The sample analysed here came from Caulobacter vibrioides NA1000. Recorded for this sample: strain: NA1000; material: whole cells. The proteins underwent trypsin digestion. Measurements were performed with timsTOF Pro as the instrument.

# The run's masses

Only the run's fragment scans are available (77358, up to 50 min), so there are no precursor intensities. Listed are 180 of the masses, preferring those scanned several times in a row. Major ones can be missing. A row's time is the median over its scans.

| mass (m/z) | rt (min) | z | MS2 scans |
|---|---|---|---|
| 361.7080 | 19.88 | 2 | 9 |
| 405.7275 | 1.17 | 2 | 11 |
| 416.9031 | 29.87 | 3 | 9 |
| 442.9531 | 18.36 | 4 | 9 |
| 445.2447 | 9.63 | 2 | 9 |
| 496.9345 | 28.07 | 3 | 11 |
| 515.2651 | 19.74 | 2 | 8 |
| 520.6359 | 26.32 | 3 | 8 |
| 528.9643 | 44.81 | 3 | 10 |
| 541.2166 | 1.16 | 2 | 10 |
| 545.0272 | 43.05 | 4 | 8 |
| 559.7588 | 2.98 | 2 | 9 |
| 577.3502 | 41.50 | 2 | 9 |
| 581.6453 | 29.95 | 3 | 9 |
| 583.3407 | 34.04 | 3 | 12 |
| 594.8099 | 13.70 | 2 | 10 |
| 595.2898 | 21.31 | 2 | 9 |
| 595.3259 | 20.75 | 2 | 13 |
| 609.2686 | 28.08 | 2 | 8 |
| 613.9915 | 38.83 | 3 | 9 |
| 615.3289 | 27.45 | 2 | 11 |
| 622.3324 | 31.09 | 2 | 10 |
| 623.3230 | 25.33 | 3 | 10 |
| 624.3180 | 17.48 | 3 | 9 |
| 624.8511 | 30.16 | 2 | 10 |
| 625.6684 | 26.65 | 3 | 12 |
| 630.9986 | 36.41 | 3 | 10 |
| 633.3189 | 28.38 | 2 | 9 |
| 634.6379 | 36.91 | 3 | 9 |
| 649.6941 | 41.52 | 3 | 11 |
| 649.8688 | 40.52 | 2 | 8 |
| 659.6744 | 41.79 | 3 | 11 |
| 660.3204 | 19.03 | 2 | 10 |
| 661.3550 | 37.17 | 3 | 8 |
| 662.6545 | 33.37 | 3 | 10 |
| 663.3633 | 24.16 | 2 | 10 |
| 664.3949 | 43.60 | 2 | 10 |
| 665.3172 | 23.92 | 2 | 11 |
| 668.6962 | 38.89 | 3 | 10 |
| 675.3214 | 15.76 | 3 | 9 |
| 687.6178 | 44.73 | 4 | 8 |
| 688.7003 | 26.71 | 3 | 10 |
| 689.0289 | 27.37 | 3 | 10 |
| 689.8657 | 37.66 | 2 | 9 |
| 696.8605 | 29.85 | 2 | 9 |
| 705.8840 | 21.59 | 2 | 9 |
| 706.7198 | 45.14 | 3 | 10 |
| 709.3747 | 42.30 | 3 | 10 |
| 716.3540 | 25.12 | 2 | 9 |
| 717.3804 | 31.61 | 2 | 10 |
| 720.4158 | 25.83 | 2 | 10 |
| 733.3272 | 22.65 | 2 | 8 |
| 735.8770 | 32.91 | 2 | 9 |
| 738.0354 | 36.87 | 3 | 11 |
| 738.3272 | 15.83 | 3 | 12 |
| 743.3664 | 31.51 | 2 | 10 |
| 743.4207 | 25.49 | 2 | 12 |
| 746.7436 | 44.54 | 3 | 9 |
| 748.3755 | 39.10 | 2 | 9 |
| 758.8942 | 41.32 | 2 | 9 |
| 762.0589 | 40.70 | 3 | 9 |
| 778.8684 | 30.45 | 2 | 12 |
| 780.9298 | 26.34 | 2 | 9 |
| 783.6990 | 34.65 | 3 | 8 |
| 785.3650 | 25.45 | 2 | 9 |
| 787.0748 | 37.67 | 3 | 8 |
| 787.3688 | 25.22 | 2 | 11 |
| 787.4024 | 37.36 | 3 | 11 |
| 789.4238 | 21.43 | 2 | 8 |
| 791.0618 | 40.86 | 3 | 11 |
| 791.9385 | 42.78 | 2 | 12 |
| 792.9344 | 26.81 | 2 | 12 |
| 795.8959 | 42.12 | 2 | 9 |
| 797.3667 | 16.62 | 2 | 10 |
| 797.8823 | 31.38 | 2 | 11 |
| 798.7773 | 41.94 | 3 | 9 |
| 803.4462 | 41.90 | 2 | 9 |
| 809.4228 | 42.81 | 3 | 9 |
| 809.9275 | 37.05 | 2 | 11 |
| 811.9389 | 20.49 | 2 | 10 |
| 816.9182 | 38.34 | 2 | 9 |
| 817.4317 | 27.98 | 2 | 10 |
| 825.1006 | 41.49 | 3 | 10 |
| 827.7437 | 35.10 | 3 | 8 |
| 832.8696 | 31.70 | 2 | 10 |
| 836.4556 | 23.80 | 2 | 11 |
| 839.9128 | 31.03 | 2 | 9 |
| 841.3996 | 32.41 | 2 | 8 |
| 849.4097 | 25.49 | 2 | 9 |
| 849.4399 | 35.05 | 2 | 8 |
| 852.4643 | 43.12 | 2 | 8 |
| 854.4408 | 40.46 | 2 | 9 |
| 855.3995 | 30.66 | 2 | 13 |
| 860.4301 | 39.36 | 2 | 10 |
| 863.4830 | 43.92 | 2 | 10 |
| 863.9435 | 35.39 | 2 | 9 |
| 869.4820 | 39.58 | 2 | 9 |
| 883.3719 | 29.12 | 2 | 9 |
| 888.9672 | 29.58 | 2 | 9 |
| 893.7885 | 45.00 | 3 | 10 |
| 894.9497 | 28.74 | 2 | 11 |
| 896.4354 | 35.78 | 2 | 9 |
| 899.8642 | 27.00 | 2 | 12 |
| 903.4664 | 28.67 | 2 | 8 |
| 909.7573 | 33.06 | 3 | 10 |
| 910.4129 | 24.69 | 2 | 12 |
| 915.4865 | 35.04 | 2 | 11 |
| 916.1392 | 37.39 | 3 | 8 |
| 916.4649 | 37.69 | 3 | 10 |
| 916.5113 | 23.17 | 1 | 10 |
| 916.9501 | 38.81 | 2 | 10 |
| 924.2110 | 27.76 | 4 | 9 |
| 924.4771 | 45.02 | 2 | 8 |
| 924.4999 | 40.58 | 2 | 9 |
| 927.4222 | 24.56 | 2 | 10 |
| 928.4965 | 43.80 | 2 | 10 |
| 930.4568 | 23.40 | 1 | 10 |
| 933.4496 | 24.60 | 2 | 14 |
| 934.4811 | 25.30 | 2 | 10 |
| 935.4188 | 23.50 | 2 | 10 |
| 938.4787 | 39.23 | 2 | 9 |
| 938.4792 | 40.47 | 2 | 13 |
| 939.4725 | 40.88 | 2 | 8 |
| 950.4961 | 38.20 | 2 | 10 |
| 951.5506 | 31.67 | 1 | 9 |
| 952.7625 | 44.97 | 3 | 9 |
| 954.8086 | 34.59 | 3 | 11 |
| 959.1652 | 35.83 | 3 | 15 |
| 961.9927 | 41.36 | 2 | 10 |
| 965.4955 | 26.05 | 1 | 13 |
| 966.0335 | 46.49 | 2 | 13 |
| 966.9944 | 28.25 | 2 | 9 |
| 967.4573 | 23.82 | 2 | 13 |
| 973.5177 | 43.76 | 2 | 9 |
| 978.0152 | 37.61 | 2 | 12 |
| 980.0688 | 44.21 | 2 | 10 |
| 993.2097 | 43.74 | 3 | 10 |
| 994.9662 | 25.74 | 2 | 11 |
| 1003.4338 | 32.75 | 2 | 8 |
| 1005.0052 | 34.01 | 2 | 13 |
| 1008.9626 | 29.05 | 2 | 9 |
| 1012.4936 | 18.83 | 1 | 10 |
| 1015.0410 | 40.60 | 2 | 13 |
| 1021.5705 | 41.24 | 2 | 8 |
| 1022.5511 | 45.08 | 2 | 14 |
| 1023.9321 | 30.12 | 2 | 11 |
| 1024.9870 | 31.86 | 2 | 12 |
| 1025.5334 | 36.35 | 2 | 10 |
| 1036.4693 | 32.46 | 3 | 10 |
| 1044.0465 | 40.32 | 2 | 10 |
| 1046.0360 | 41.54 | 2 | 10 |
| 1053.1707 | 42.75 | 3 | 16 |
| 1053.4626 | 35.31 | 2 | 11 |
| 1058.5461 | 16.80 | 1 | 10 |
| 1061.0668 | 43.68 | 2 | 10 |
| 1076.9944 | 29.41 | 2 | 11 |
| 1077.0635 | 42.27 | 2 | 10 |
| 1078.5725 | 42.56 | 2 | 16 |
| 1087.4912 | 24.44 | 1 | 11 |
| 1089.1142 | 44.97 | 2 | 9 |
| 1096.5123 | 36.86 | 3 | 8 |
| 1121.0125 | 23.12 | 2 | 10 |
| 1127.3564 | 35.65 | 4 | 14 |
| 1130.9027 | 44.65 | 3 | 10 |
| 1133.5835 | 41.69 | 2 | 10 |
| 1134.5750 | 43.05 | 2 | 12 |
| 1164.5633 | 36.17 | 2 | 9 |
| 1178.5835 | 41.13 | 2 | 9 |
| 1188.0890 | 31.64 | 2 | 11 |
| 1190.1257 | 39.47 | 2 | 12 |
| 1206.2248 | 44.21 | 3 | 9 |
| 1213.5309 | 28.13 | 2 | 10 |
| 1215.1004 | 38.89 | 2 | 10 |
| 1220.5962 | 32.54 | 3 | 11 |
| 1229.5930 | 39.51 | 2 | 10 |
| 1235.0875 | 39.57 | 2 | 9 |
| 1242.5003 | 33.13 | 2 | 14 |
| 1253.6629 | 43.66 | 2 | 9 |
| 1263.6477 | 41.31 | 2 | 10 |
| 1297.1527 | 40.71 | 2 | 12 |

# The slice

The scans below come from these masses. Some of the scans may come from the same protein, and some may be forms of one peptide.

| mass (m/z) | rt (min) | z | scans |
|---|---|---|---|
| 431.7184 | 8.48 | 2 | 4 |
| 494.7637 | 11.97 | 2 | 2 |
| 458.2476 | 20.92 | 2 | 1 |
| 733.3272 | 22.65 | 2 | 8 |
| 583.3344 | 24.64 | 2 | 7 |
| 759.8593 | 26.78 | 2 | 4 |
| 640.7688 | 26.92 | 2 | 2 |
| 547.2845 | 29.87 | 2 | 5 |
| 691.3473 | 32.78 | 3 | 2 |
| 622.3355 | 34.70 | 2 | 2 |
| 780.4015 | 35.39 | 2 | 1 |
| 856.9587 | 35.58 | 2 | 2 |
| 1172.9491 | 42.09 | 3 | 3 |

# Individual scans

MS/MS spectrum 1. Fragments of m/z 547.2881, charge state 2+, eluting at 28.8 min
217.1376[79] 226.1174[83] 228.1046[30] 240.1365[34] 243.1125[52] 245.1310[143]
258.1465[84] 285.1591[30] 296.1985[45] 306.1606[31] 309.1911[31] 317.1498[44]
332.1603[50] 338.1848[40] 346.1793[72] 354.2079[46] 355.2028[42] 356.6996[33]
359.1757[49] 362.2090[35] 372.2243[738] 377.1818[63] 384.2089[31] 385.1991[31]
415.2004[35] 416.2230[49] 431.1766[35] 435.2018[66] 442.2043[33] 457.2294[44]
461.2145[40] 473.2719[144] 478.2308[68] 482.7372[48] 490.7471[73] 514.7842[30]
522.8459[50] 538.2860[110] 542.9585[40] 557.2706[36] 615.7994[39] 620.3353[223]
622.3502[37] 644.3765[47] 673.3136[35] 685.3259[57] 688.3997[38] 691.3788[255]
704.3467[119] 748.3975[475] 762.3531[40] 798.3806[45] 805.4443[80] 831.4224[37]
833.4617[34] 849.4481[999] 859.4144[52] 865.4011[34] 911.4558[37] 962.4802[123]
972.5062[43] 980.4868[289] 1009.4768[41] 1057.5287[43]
Assignment: LMTGAFTPQK, 99%
From: cytochrome-c oxidase (coxC, A0A0H3CF49)
Matched peaks: a2 (217.14), int(PQ) (226.12), b2 (245.13), y2-NH3 (258.15), b3 (346.18), y3 (372.22), int(TGAF) (377.18), y8-H2O(2+) (416.22), y4 (473.27), y9(2+) (490.75), precursor-H2O(2+) (538.29), y5 (620.34), y6 (691.38), b7-H2O (704.35), y7 (748.40), y8 (849.45), y9-H2O (962.48), y9 (980.49)

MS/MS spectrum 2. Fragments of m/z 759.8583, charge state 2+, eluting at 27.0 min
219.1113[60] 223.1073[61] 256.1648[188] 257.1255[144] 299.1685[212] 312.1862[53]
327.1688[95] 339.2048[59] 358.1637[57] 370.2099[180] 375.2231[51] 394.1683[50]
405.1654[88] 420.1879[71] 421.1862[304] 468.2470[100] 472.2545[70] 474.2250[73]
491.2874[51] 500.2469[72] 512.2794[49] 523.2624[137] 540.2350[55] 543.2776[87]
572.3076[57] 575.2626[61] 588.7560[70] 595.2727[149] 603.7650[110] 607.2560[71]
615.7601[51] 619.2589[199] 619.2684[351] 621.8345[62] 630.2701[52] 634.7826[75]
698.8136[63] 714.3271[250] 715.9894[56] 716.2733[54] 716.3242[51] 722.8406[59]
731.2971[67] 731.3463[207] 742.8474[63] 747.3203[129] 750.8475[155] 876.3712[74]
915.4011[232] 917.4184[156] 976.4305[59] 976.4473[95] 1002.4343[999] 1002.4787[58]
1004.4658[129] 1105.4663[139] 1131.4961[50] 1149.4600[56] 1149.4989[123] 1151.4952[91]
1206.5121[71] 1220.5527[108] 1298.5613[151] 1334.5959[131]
Assignment: unassigned

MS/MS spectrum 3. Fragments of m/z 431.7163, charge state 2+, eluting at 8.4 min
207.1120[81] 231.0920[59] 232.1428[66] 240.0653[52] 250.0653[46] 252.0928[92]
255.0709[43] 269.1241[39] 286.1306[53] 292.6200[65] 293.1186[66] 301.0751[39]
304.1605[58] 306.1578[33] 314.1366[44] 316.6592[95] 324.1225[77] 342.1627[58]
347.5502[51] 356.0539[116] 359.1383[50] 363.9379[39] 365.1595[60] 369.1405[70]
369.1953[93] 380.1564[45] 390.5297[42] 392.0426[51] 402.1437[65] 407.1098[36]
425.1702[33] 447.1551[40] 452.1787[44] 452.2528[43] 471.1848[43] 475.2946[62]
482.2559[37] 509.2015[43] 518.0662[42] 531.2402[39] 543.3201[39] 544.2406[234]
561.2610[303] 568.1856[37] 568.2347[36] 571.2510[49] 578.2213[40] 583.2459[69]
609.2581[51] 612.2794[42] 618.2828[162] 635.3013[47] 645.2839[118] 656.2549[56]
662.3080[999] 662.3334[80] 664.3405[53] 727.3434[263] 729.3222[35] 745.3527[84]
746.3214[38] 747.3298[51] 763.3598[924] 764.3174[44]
Assignment: VTTQEER, 98%
From: Flagellar M-ring protein (fliF, Q04954)
Matched peaks: y2 (304.16), y4-NH3 (544.24), y4 (561.26), y5-NH3 (645.28), y5 (662.31), y6-H2O (745.35), y6-NH3 (746.32), y6 (763.36)

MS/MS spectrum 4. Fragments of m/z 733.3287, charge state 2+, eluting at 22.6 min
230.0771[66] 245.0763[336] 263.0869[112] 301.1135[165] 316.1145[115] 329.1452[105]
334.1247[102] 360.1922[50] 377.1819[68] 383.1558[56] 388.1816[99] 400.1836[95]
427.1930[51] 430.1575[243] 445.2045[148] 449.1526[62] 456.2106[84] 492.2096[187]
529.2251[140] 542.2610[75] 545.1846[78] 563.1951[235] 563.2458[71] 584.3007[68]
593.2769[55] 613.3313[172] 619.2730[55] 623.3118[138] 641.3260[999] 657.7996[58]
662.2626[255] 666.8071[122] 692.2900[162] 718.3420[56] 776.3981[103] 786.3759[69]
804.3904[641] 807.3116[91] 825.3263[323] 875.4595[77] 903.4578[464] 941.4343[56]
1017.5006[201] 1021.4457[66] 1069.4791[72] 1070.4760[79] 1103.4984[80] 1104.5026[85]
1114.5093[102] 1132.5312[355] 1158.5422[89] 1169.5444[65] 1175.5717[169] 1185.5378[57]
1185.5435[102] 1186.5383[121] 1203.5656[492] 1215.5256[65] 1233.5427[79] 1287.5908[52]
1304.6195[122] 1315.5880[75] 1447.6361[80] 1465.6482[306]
Assignment: GKDSGPVYVNDAED, 99%
From: Large ribosomal subunit protein bL17 (rplQ, B8H4G0)
Matched peaks: int(ND) (230.08), y2-H2O (245.08), y2 (263.09), int(NDA) (301.11), y3-H2O (316.11), int(VND) (329.15), y3 (334.12), int(PVY) (360.19), int(YVN) (377.18), b4 (388.18), int(VNDA) (400.18), b5-H2O (427.19), int(NDAE) (430.16), b5 (445.20), y4 (449.15), int(YVND) (492.21), b6 (542.26), y5-H2O (545.18), y5 (563.20), b12-H2O(2+) (593.28), a7 (613.33), b7-H2O (623.31), b7 (641.33), b13-H2O(2+) (657.80), y6 (662.26), b13(2+) (666.81), a8 (776.40), b8-H2O (786.38), b8 (804.39), y7-H2O (807.31), y7 (825.33), a9 (875.46), b9 (903.46), b10 (1017.50), y9 (1021.45), b11-H2O (1114.51), b11 (1132.53), a12 (1175.57), b12-H2O (1185.54), b12-NH3 (1186.54), b12 (1203.57), b13-NH3 (1315.59), precursor (1465.65)

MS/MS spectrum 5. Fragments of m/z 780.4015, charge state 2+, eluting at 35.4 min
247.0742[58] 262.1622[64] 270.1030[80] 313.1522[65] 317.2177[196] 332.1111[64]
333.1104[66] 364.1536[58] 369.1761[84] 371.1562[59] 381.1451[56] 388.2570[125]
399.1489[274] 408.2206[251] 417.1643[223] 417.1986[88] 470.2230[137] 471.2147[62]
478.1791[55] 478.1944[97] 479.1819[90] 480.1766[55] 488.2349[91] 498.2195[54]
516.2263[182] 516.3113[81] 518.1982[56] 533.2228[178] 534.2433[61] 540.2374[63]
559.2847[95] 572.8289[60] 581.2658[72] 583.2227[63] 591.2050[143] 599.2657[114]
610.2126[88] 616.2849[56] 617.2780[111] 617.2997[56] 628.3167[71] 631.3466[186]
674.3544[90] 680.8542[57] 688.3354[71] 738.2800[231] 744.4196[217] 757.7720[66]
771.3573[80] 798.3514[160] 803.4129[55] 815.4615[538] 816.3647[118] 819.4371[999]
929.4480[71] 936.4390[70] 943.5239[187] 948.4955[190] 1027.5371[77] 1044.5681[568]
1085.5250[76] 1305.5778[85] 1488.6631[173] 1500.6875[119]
Assignment: EASEVTQALDQAGIK, 99%
From: Flagellar M-ring protein (fliF, Q04954)
Matched peaks: y3 (317.22), y4 (388.26), b4-H2O (399.15), b4 (417.16), int(SEVT) (417.20), a5 (488.23), b5-H2O (498.22), b5 (516.23), y5 (516.31), b6-H2O (599.27), b6 (617.28), y6 (631.35), y7 (744.42), b8-H2O (798.35), y8 (815.46), b8 (816.36), b9 (929.45), y9 (943.52), y10-NH3 (1027.54), y10 (1044.57)

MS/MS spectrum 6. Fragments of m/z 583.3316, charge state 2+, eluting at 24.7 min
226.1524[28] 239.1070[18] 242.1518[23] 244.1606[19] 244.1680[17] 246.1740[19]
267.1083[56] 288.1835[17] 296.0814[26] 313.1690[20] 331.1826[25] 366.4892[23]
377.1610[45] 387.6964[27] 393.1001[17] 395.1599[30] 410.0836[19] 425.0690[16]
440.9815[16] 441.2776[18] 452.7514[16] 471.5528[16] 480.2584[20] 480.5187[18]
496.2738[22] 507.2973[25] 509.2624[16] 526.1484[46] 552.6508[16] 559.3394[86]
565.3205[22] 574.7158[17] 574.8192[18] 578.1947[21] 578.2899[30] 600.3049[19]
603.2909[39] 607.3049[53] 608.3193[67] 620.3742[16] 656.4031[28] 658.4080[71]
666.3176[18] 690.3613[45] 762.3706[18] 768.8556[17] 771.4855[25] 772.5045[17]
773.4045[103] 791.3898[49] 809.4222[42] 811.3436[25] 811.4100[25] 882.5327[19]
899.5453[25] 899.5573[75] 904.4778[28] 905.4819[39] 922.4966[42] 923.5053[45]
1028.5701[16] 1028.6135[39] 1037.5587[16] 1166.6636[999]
Assignment: HEQIVTTLPK, 99%
From: Large ribosomal subunit protein bL17 (rplQ, B8H4G0)
Matched peaks: y2-H2O (226.15), y2 (244.17), b2 (267.11), b3-H2O (377.16), b3 (395.16), y4-NH3 (441.28), b8-H2O(2+) (452.75), y5 (559.34), precursor-NH3(2+) (574.82), y6 (658.41), b6-H2O (690.36), y7 (771.49), b7-H2O (791.39), b7 (809.42), y8-NH3 (882.53), y8 (899.56), b8-H2O (904.48), b8-NH3 (905.48), b8 (922.50), b8 isotope (923.51), y9 (1028.61)

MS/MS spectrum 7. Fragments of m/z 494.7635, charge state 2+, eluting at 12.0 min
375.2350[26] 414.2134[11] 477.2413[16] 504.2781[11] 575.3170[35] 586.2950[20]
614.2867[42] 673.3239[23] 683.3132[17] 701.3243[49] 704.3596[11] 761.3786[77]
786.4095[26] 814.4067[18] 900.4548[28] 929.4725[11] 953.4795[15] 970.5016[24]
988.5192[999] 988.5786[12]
Assignment: ARGEAESIR, 99%
From: Stomatin/prohibitin-related protein (CCNA_02619, A0A0H3CA87)
Matched peaks: y3 (375.24), b4 (414.21), y4 (504.28), y5 (575.32), a6 (586.30), b6 (614.29), a7 (673.32), b7-H2O (683.31), b7 (701.32), y6 (704.36), y7 (761.38), a8 (786.41), b8 (814.41), y8-NH3 (900.45), precursor (988.52)

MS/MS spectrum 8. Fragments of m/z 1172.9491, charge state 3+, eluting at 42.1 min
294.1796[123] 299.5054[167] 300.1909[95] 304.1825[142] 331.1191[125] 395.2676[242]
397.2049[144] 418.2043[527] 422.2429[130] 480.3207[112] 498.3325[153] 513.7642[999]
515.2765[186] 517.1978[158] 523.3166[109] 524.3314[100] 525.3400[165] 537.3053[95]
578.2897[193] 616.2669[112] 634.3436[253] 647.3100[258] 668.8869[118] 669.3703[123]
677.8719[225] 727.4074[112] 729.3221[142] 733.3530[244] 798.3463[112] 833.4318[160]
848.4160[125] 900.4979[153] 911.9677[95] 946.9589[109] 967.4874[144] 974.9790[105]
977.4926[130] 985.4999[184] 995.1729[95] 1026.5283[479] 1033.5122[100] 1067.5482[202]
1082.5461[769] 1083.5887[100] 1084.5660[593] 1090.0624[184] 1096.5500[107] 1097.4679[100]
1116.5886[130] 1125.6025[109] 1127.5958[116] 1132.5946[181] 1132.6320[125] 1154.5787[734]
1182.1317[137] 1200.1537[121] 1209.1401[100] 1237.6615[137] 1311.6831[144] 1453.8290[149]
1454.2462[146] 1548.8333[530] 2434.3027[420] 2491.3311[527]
Assignment: LVTLADGTQQQVVVDQSGEPIALAGPPVSDIDQR, 90%
From: Flagellar M-ring protein (fliF, Q04954)
Matched peaks: int(PIAL) (395.27), y3 (418.20), b5-H2O (480.32), b5 (498.33), y9(2+) (513.76), y12(2+) (634.34), y6 (733.35), y9 (1026.53), y21(2+) (1082.55), y11 (1154.58), b12-NH3 (1237.66), y15 (1548.83), b24 (2434.30), b25 (2491.33)

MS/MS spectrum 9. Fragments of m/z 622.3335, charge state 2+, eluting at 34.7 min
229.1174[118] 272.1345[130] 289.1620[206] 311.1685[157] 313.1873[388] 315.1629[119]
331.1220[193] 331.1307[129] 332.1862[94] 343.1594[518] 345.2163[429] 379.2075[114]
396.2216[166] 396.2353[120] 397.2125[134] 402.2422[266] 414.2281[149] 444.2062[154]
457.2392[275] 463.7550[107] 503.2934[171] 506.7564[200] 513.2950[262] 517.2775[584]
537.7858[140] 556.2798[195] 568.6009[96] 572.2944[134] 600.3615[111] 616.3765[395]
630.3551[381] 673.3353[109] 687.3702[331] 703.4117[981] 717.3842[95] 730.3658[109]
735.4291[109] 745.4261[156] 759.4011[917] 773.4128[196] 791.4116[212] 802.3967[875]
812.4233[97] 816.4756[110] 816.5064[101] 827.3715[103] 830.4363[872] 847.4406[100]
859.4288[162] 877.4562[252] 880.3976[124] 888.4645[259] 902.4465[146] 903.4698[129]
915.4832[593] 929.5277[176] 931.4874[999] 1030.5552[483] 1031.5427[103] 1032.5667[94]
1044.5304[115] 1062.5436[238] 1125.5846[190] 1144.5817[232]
Assignment: VNVTAELDLNR, 99%
From: Flagellar M-ring protein (fliF, Q04954)
Matched peaks: y2-NH3 (272.13), y2 (289.16), b3 (313.19), int(DLN) (343.16), b4-H2O (396.22), b4-NH3 (397.21), y3 (402.24), b4 (414.23), y8-H2O(2+) (457.24), y4 (517.28), y5 (630.36), y6 (759.40), y7-H2O (812.42), y7 (830.44), y8 (931.49), y9 (1030.56), y10 (1144.58)

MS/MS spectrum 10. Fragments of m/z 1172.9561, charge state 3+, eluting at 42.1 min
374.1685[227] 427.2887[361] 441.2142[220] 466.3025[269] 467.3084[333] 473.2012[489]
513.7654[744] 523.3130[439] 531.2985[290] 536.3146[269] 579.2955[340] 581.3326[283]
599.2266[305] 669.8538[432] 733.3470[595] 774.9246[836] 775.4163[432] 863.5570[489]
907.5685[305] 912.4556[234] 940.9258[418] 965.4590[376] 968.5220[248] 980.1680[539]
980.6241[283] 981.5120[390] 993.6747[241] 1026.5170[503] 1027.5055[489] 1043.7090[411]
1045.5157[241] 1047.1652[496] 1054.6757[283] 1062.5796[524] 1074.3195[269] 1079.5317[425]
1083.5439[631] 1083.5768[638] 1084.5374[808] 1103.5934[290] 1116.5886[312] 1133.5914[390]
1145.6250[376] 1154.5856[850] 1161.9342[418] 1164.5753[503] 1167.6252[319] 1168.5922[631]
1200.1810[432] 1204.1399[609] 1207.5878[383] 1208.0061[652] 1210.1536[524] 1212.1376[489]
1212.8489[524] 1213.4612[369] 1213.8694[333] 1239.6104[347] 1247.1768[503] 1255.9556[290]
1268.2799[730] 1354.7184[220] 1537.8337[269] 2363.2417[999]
Same precursor as scan 8 and at about the same time. Shared peaks include scan 8's y6, y9, y9(2+) and y11.
Assignment: LVTLADGTQQQVVVDQSGEPIALAGPPVSDIDQR, 60% or other, 40%
From: Flagellar M-ring protein (fliF, Q04954), if the peptide is right
Matched peaks: b4 (427.29), int(PIALA) (466.30), y9(2+) (513.77), y13(2+) (669.85), y6 (733.35), y15(2+) (774.92), y8-NH3 (912.46), y9 (1026.52), y10 (1083.54), y11 (1154.59), b23 (2363.24)

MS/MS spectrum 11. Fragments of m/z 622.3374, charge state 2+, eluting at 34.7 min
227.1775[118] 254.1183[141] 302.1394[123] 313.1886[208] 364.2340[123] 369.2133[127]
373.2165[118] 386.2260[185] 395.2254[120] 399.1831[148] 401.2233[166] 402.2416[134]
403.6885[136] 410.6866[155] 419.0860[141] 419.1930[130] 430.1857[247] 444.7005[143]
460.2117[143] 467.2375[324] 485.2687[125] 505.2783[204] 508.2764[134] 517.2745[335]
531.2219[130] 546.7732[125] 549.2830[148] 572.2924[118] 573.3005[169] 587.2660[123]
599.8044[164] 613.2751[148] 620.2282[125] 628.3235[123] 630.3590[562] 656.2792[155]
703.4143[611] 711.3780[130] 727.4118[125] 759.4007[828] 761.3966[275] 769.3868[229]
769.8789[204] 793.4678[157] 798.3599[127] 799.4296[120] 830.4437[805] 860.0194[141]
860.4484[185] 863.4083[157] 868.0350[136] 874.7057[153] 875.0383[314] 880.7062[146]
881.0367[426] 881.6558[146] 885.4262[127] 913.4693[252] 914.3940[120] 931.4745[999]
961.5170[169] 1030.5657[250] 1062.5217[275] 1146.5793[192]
The same precursor as scan 9 and at about the same time. The peaks in common include scan 9's b3, y3, y4, y5, y6, y7, y8 and y9.
Assignment: VNVTAELDLNR, 99%
From: Flagellar M-ring protein (fliF, Q04954)
Matched peaks: b3 (313.19), y3 (402.24), b5 (485.27), y4 (517.27), y5 (630.36), b7 (727.41), y6 (759.40), y7 (830.44), y8-H2O (913.47), y8 (931.47), y9 (1030.57)

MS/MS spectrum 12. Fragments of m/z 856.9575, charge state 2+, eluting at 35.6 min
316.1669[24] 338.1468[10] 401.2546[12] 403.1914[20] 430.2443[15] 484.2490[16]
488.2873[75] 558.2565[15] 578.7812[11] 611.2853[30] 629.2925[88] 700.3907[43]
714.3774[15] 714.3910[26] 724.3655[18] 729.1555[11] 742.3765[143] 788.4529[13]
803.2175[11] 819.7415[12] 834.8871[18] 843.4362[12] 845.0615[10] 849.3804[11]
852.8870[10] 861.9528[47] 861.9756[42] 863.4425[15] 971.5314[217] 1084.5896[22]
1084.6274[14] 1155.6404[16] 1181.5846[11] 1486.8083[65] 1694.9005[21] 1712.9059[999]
Assignment: PESPFAIPSGNKPPFK, 90%
From: Stomatin/prohibitin-related protein (CCNA_02619, A0A0H3CA87)
Matched peaks: int(PFA) (316.17), int(PSGNK) (484.25), y4 (488.29), b5 (558.26), b6-H2O (611.29), b6 (629.29), y13(2+) (700.39), a7 (714.38), b7-H2O (724.37), b7 (742.38), y9 (971.53), y14 (1486.81), precursor (1712.91)

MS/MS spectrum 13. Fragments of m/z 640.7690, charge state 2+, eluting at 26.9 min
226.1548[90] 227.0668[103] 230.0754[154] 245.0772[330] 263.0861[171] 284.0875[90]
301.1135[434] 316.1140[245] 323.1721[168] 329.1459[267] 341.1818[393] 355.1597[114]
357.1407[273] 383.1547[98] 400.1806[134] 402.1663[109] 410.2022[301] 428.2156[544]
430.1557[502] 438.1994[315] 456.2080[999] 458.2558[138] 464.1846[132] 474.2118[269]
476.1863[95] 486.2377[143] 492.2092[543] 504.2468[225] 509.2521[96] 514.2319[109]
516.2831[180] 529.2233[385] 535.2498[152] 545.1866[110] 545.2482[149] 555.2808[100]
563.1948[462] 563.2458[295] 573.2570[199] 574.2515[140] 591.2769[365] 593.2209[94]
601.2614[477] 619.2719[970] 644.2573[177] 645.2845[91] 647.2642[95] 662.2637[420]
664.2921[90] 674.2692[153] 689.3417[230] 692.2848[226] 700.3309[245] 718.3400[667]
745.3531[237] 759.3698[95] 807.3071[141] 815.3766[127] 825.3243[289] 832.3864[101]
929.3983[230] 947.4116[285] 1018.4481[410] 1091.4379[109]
Against scan 4, the neutral mass is about 185.12 Da lighter. Recurring here: that scan's y2, y5, y6 and y7. Shifted by that mass: that scan's b6 to 357.14 (b4 here), b7 to 456.21 (b5 here), b8 to 619.27 (b6 here), b9 to 718.34 (b7 here), b10 to 832.39 (b8 here).
Assignment: DSGPVYVNDAED, 99%
From: Large ribosomal subunit protein bL17 (rplQ, B8H4G0)
Matched peaks: int(ND) (230.08), y2-H2O (245.08), y2 (263.09), int(NDA) (301.11), y3-H2O (316.11), a4 (329.15), int(SGPV) (341.18), b4 (357.14), int(VNDA) (400.18), a5 (428.22), int(NDAE) (430.16), b5-H2O (438.20), b5 (456.21), int(YVND) (492.21), y5-H2O (545.19), y5 (563.19), a6 (591.28), b6-H2O (601.26), b6 (619.27), y6-H2O (644.26), y6 (662.26), b7-H2O (700.33), b7 (718.34), y7 (825.32), b8 (832.39), b9-H2O (929.40), b9 (947.41), b10 (1018.45)

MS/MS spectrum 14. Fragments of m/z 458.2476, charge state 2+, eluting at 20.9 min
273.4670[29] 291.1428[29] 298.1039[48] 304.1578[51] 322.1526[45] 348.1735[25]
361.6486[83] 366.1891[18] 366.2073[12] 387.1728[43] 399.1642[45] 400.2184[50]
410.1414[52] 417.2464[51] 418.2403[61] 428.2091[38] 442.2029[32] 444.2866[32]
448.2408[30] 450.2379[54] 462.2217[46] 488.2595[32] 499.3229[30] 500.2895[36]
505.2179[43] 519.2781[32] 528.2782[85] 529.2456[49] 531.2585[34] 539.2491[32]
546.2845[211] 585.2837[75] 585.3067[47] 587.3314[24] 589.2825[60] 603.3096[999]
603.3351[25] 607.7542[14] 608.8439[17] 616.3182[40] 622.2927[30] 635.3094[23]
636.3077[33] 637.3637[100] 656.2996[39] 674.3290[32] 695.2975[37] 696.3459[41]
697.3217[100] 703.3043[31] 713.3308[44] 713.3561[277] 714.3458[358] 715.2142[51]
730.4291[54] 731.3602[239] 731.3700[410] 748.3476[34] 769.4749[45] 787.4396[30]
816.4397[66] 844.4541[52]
Assignment: ALQGELER, 99%
From: Flagellar M-ring protein (fliF, Q04954)
Matched peaks: y2 (304.16), y6(2+) (366.19), y3-NH3 (400.22), y3 (417.25), y4-H2O (528.28), y4 (546.28), y5-H2O (585.31), y5 (603.31), y6-H2O (713.36), y6-NH3 (714.35), y6 (731.37), y7 (844.45)

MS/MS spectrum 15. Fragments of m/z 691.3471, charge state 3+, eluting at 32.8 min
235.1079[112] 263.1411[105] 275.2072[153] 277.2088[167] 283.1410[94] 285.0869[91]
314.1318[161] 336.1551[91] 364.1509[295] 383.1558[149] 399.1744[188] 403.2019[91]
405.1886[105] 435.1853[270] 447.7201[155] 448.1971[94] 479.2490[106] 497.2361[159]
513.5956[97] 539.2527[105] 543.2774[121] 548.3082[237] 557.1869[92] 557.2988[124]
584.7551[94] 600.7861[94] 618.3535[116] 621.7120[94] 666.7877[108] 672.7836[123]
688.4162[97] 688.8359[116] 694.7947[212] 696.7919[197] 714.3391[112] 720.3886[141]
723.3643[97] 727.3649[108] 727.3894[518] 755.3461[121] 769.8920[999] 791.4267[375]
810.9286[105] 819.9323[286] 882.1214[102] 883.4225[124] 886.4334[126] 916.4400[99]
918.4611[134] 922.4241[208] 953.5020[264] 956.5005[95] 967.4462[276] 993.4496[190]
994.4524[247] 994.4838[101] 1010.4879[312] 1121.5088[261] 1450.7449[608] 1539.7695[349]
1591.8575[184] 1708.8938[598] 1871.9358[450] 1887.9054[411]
Assignment: not identified
Seems to contain ions of: AEYAVSPDTAIYATATGNKK/3 at m/z 691.02, with y2 (275.21), b3 (364.15), b4 (435.19), y6 (618.35), y9 (953.50), y14 (1450.74)

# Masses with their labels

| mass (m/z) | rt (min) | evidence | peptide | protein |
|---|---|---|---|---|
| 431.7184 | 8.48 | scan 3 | VTTQEER | fliF |
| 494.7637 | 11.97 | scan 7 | ARGEAESIR | Stomatin/prohibitin-related protein (A0A0H3CA87) |
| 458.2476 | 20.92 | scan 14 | ALQGELER | fliF |
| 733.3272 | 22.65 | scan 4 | GKDSGPVYVNDAED | rplQ |
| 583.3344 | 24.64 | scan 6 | HEQIVTTLPK | rplQ |
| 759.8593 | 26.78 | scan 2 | unknown | - |
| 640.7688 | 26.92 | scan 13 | DSGPVYVNDAED | rplQ |
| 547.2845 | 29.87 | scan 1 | LMTGAFTPQK | coxC |
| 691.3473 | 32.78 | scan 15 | unknown | - |
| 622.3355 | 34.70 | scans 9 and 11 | VNVTAELDLNR | fliF |
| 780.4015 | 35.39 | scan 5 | EASEVTQALDQAGIK | fliF |
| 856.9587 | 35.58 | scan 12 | PESPFAIPSGNKPPFK | Stomatin/prohibitin-related protein (A0A0H3CA87) |
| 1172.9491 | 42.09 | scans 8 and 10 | LVTLADGTQQQVVVDQSGEPIALAGPPVSDIDQR | fliF |

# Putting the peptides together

- Scans 3, 5, 8, 9, 11 and 14: 5 peptides of Flagellar M-ring protein (fliF, Q04954). These scans cover residues 35-49, 109-116, 236-253 and 462-495 of its 536 residues. Scan 10 may belong here too.
- Scans 4, 6 and 13: 3 peptides of Large ribosomal subunit protein bL17 (rplQ, B8H4G0). These scans cover residues 31-40 and 124-137 of its 137 residues.
- Scans 7 and 12: 2 peptides of Stomatin/prohibitin-related protein (CCNA_02619, A0A0H3CA87). These scans cover residues 2-17 and 254-262 of its 301 residues.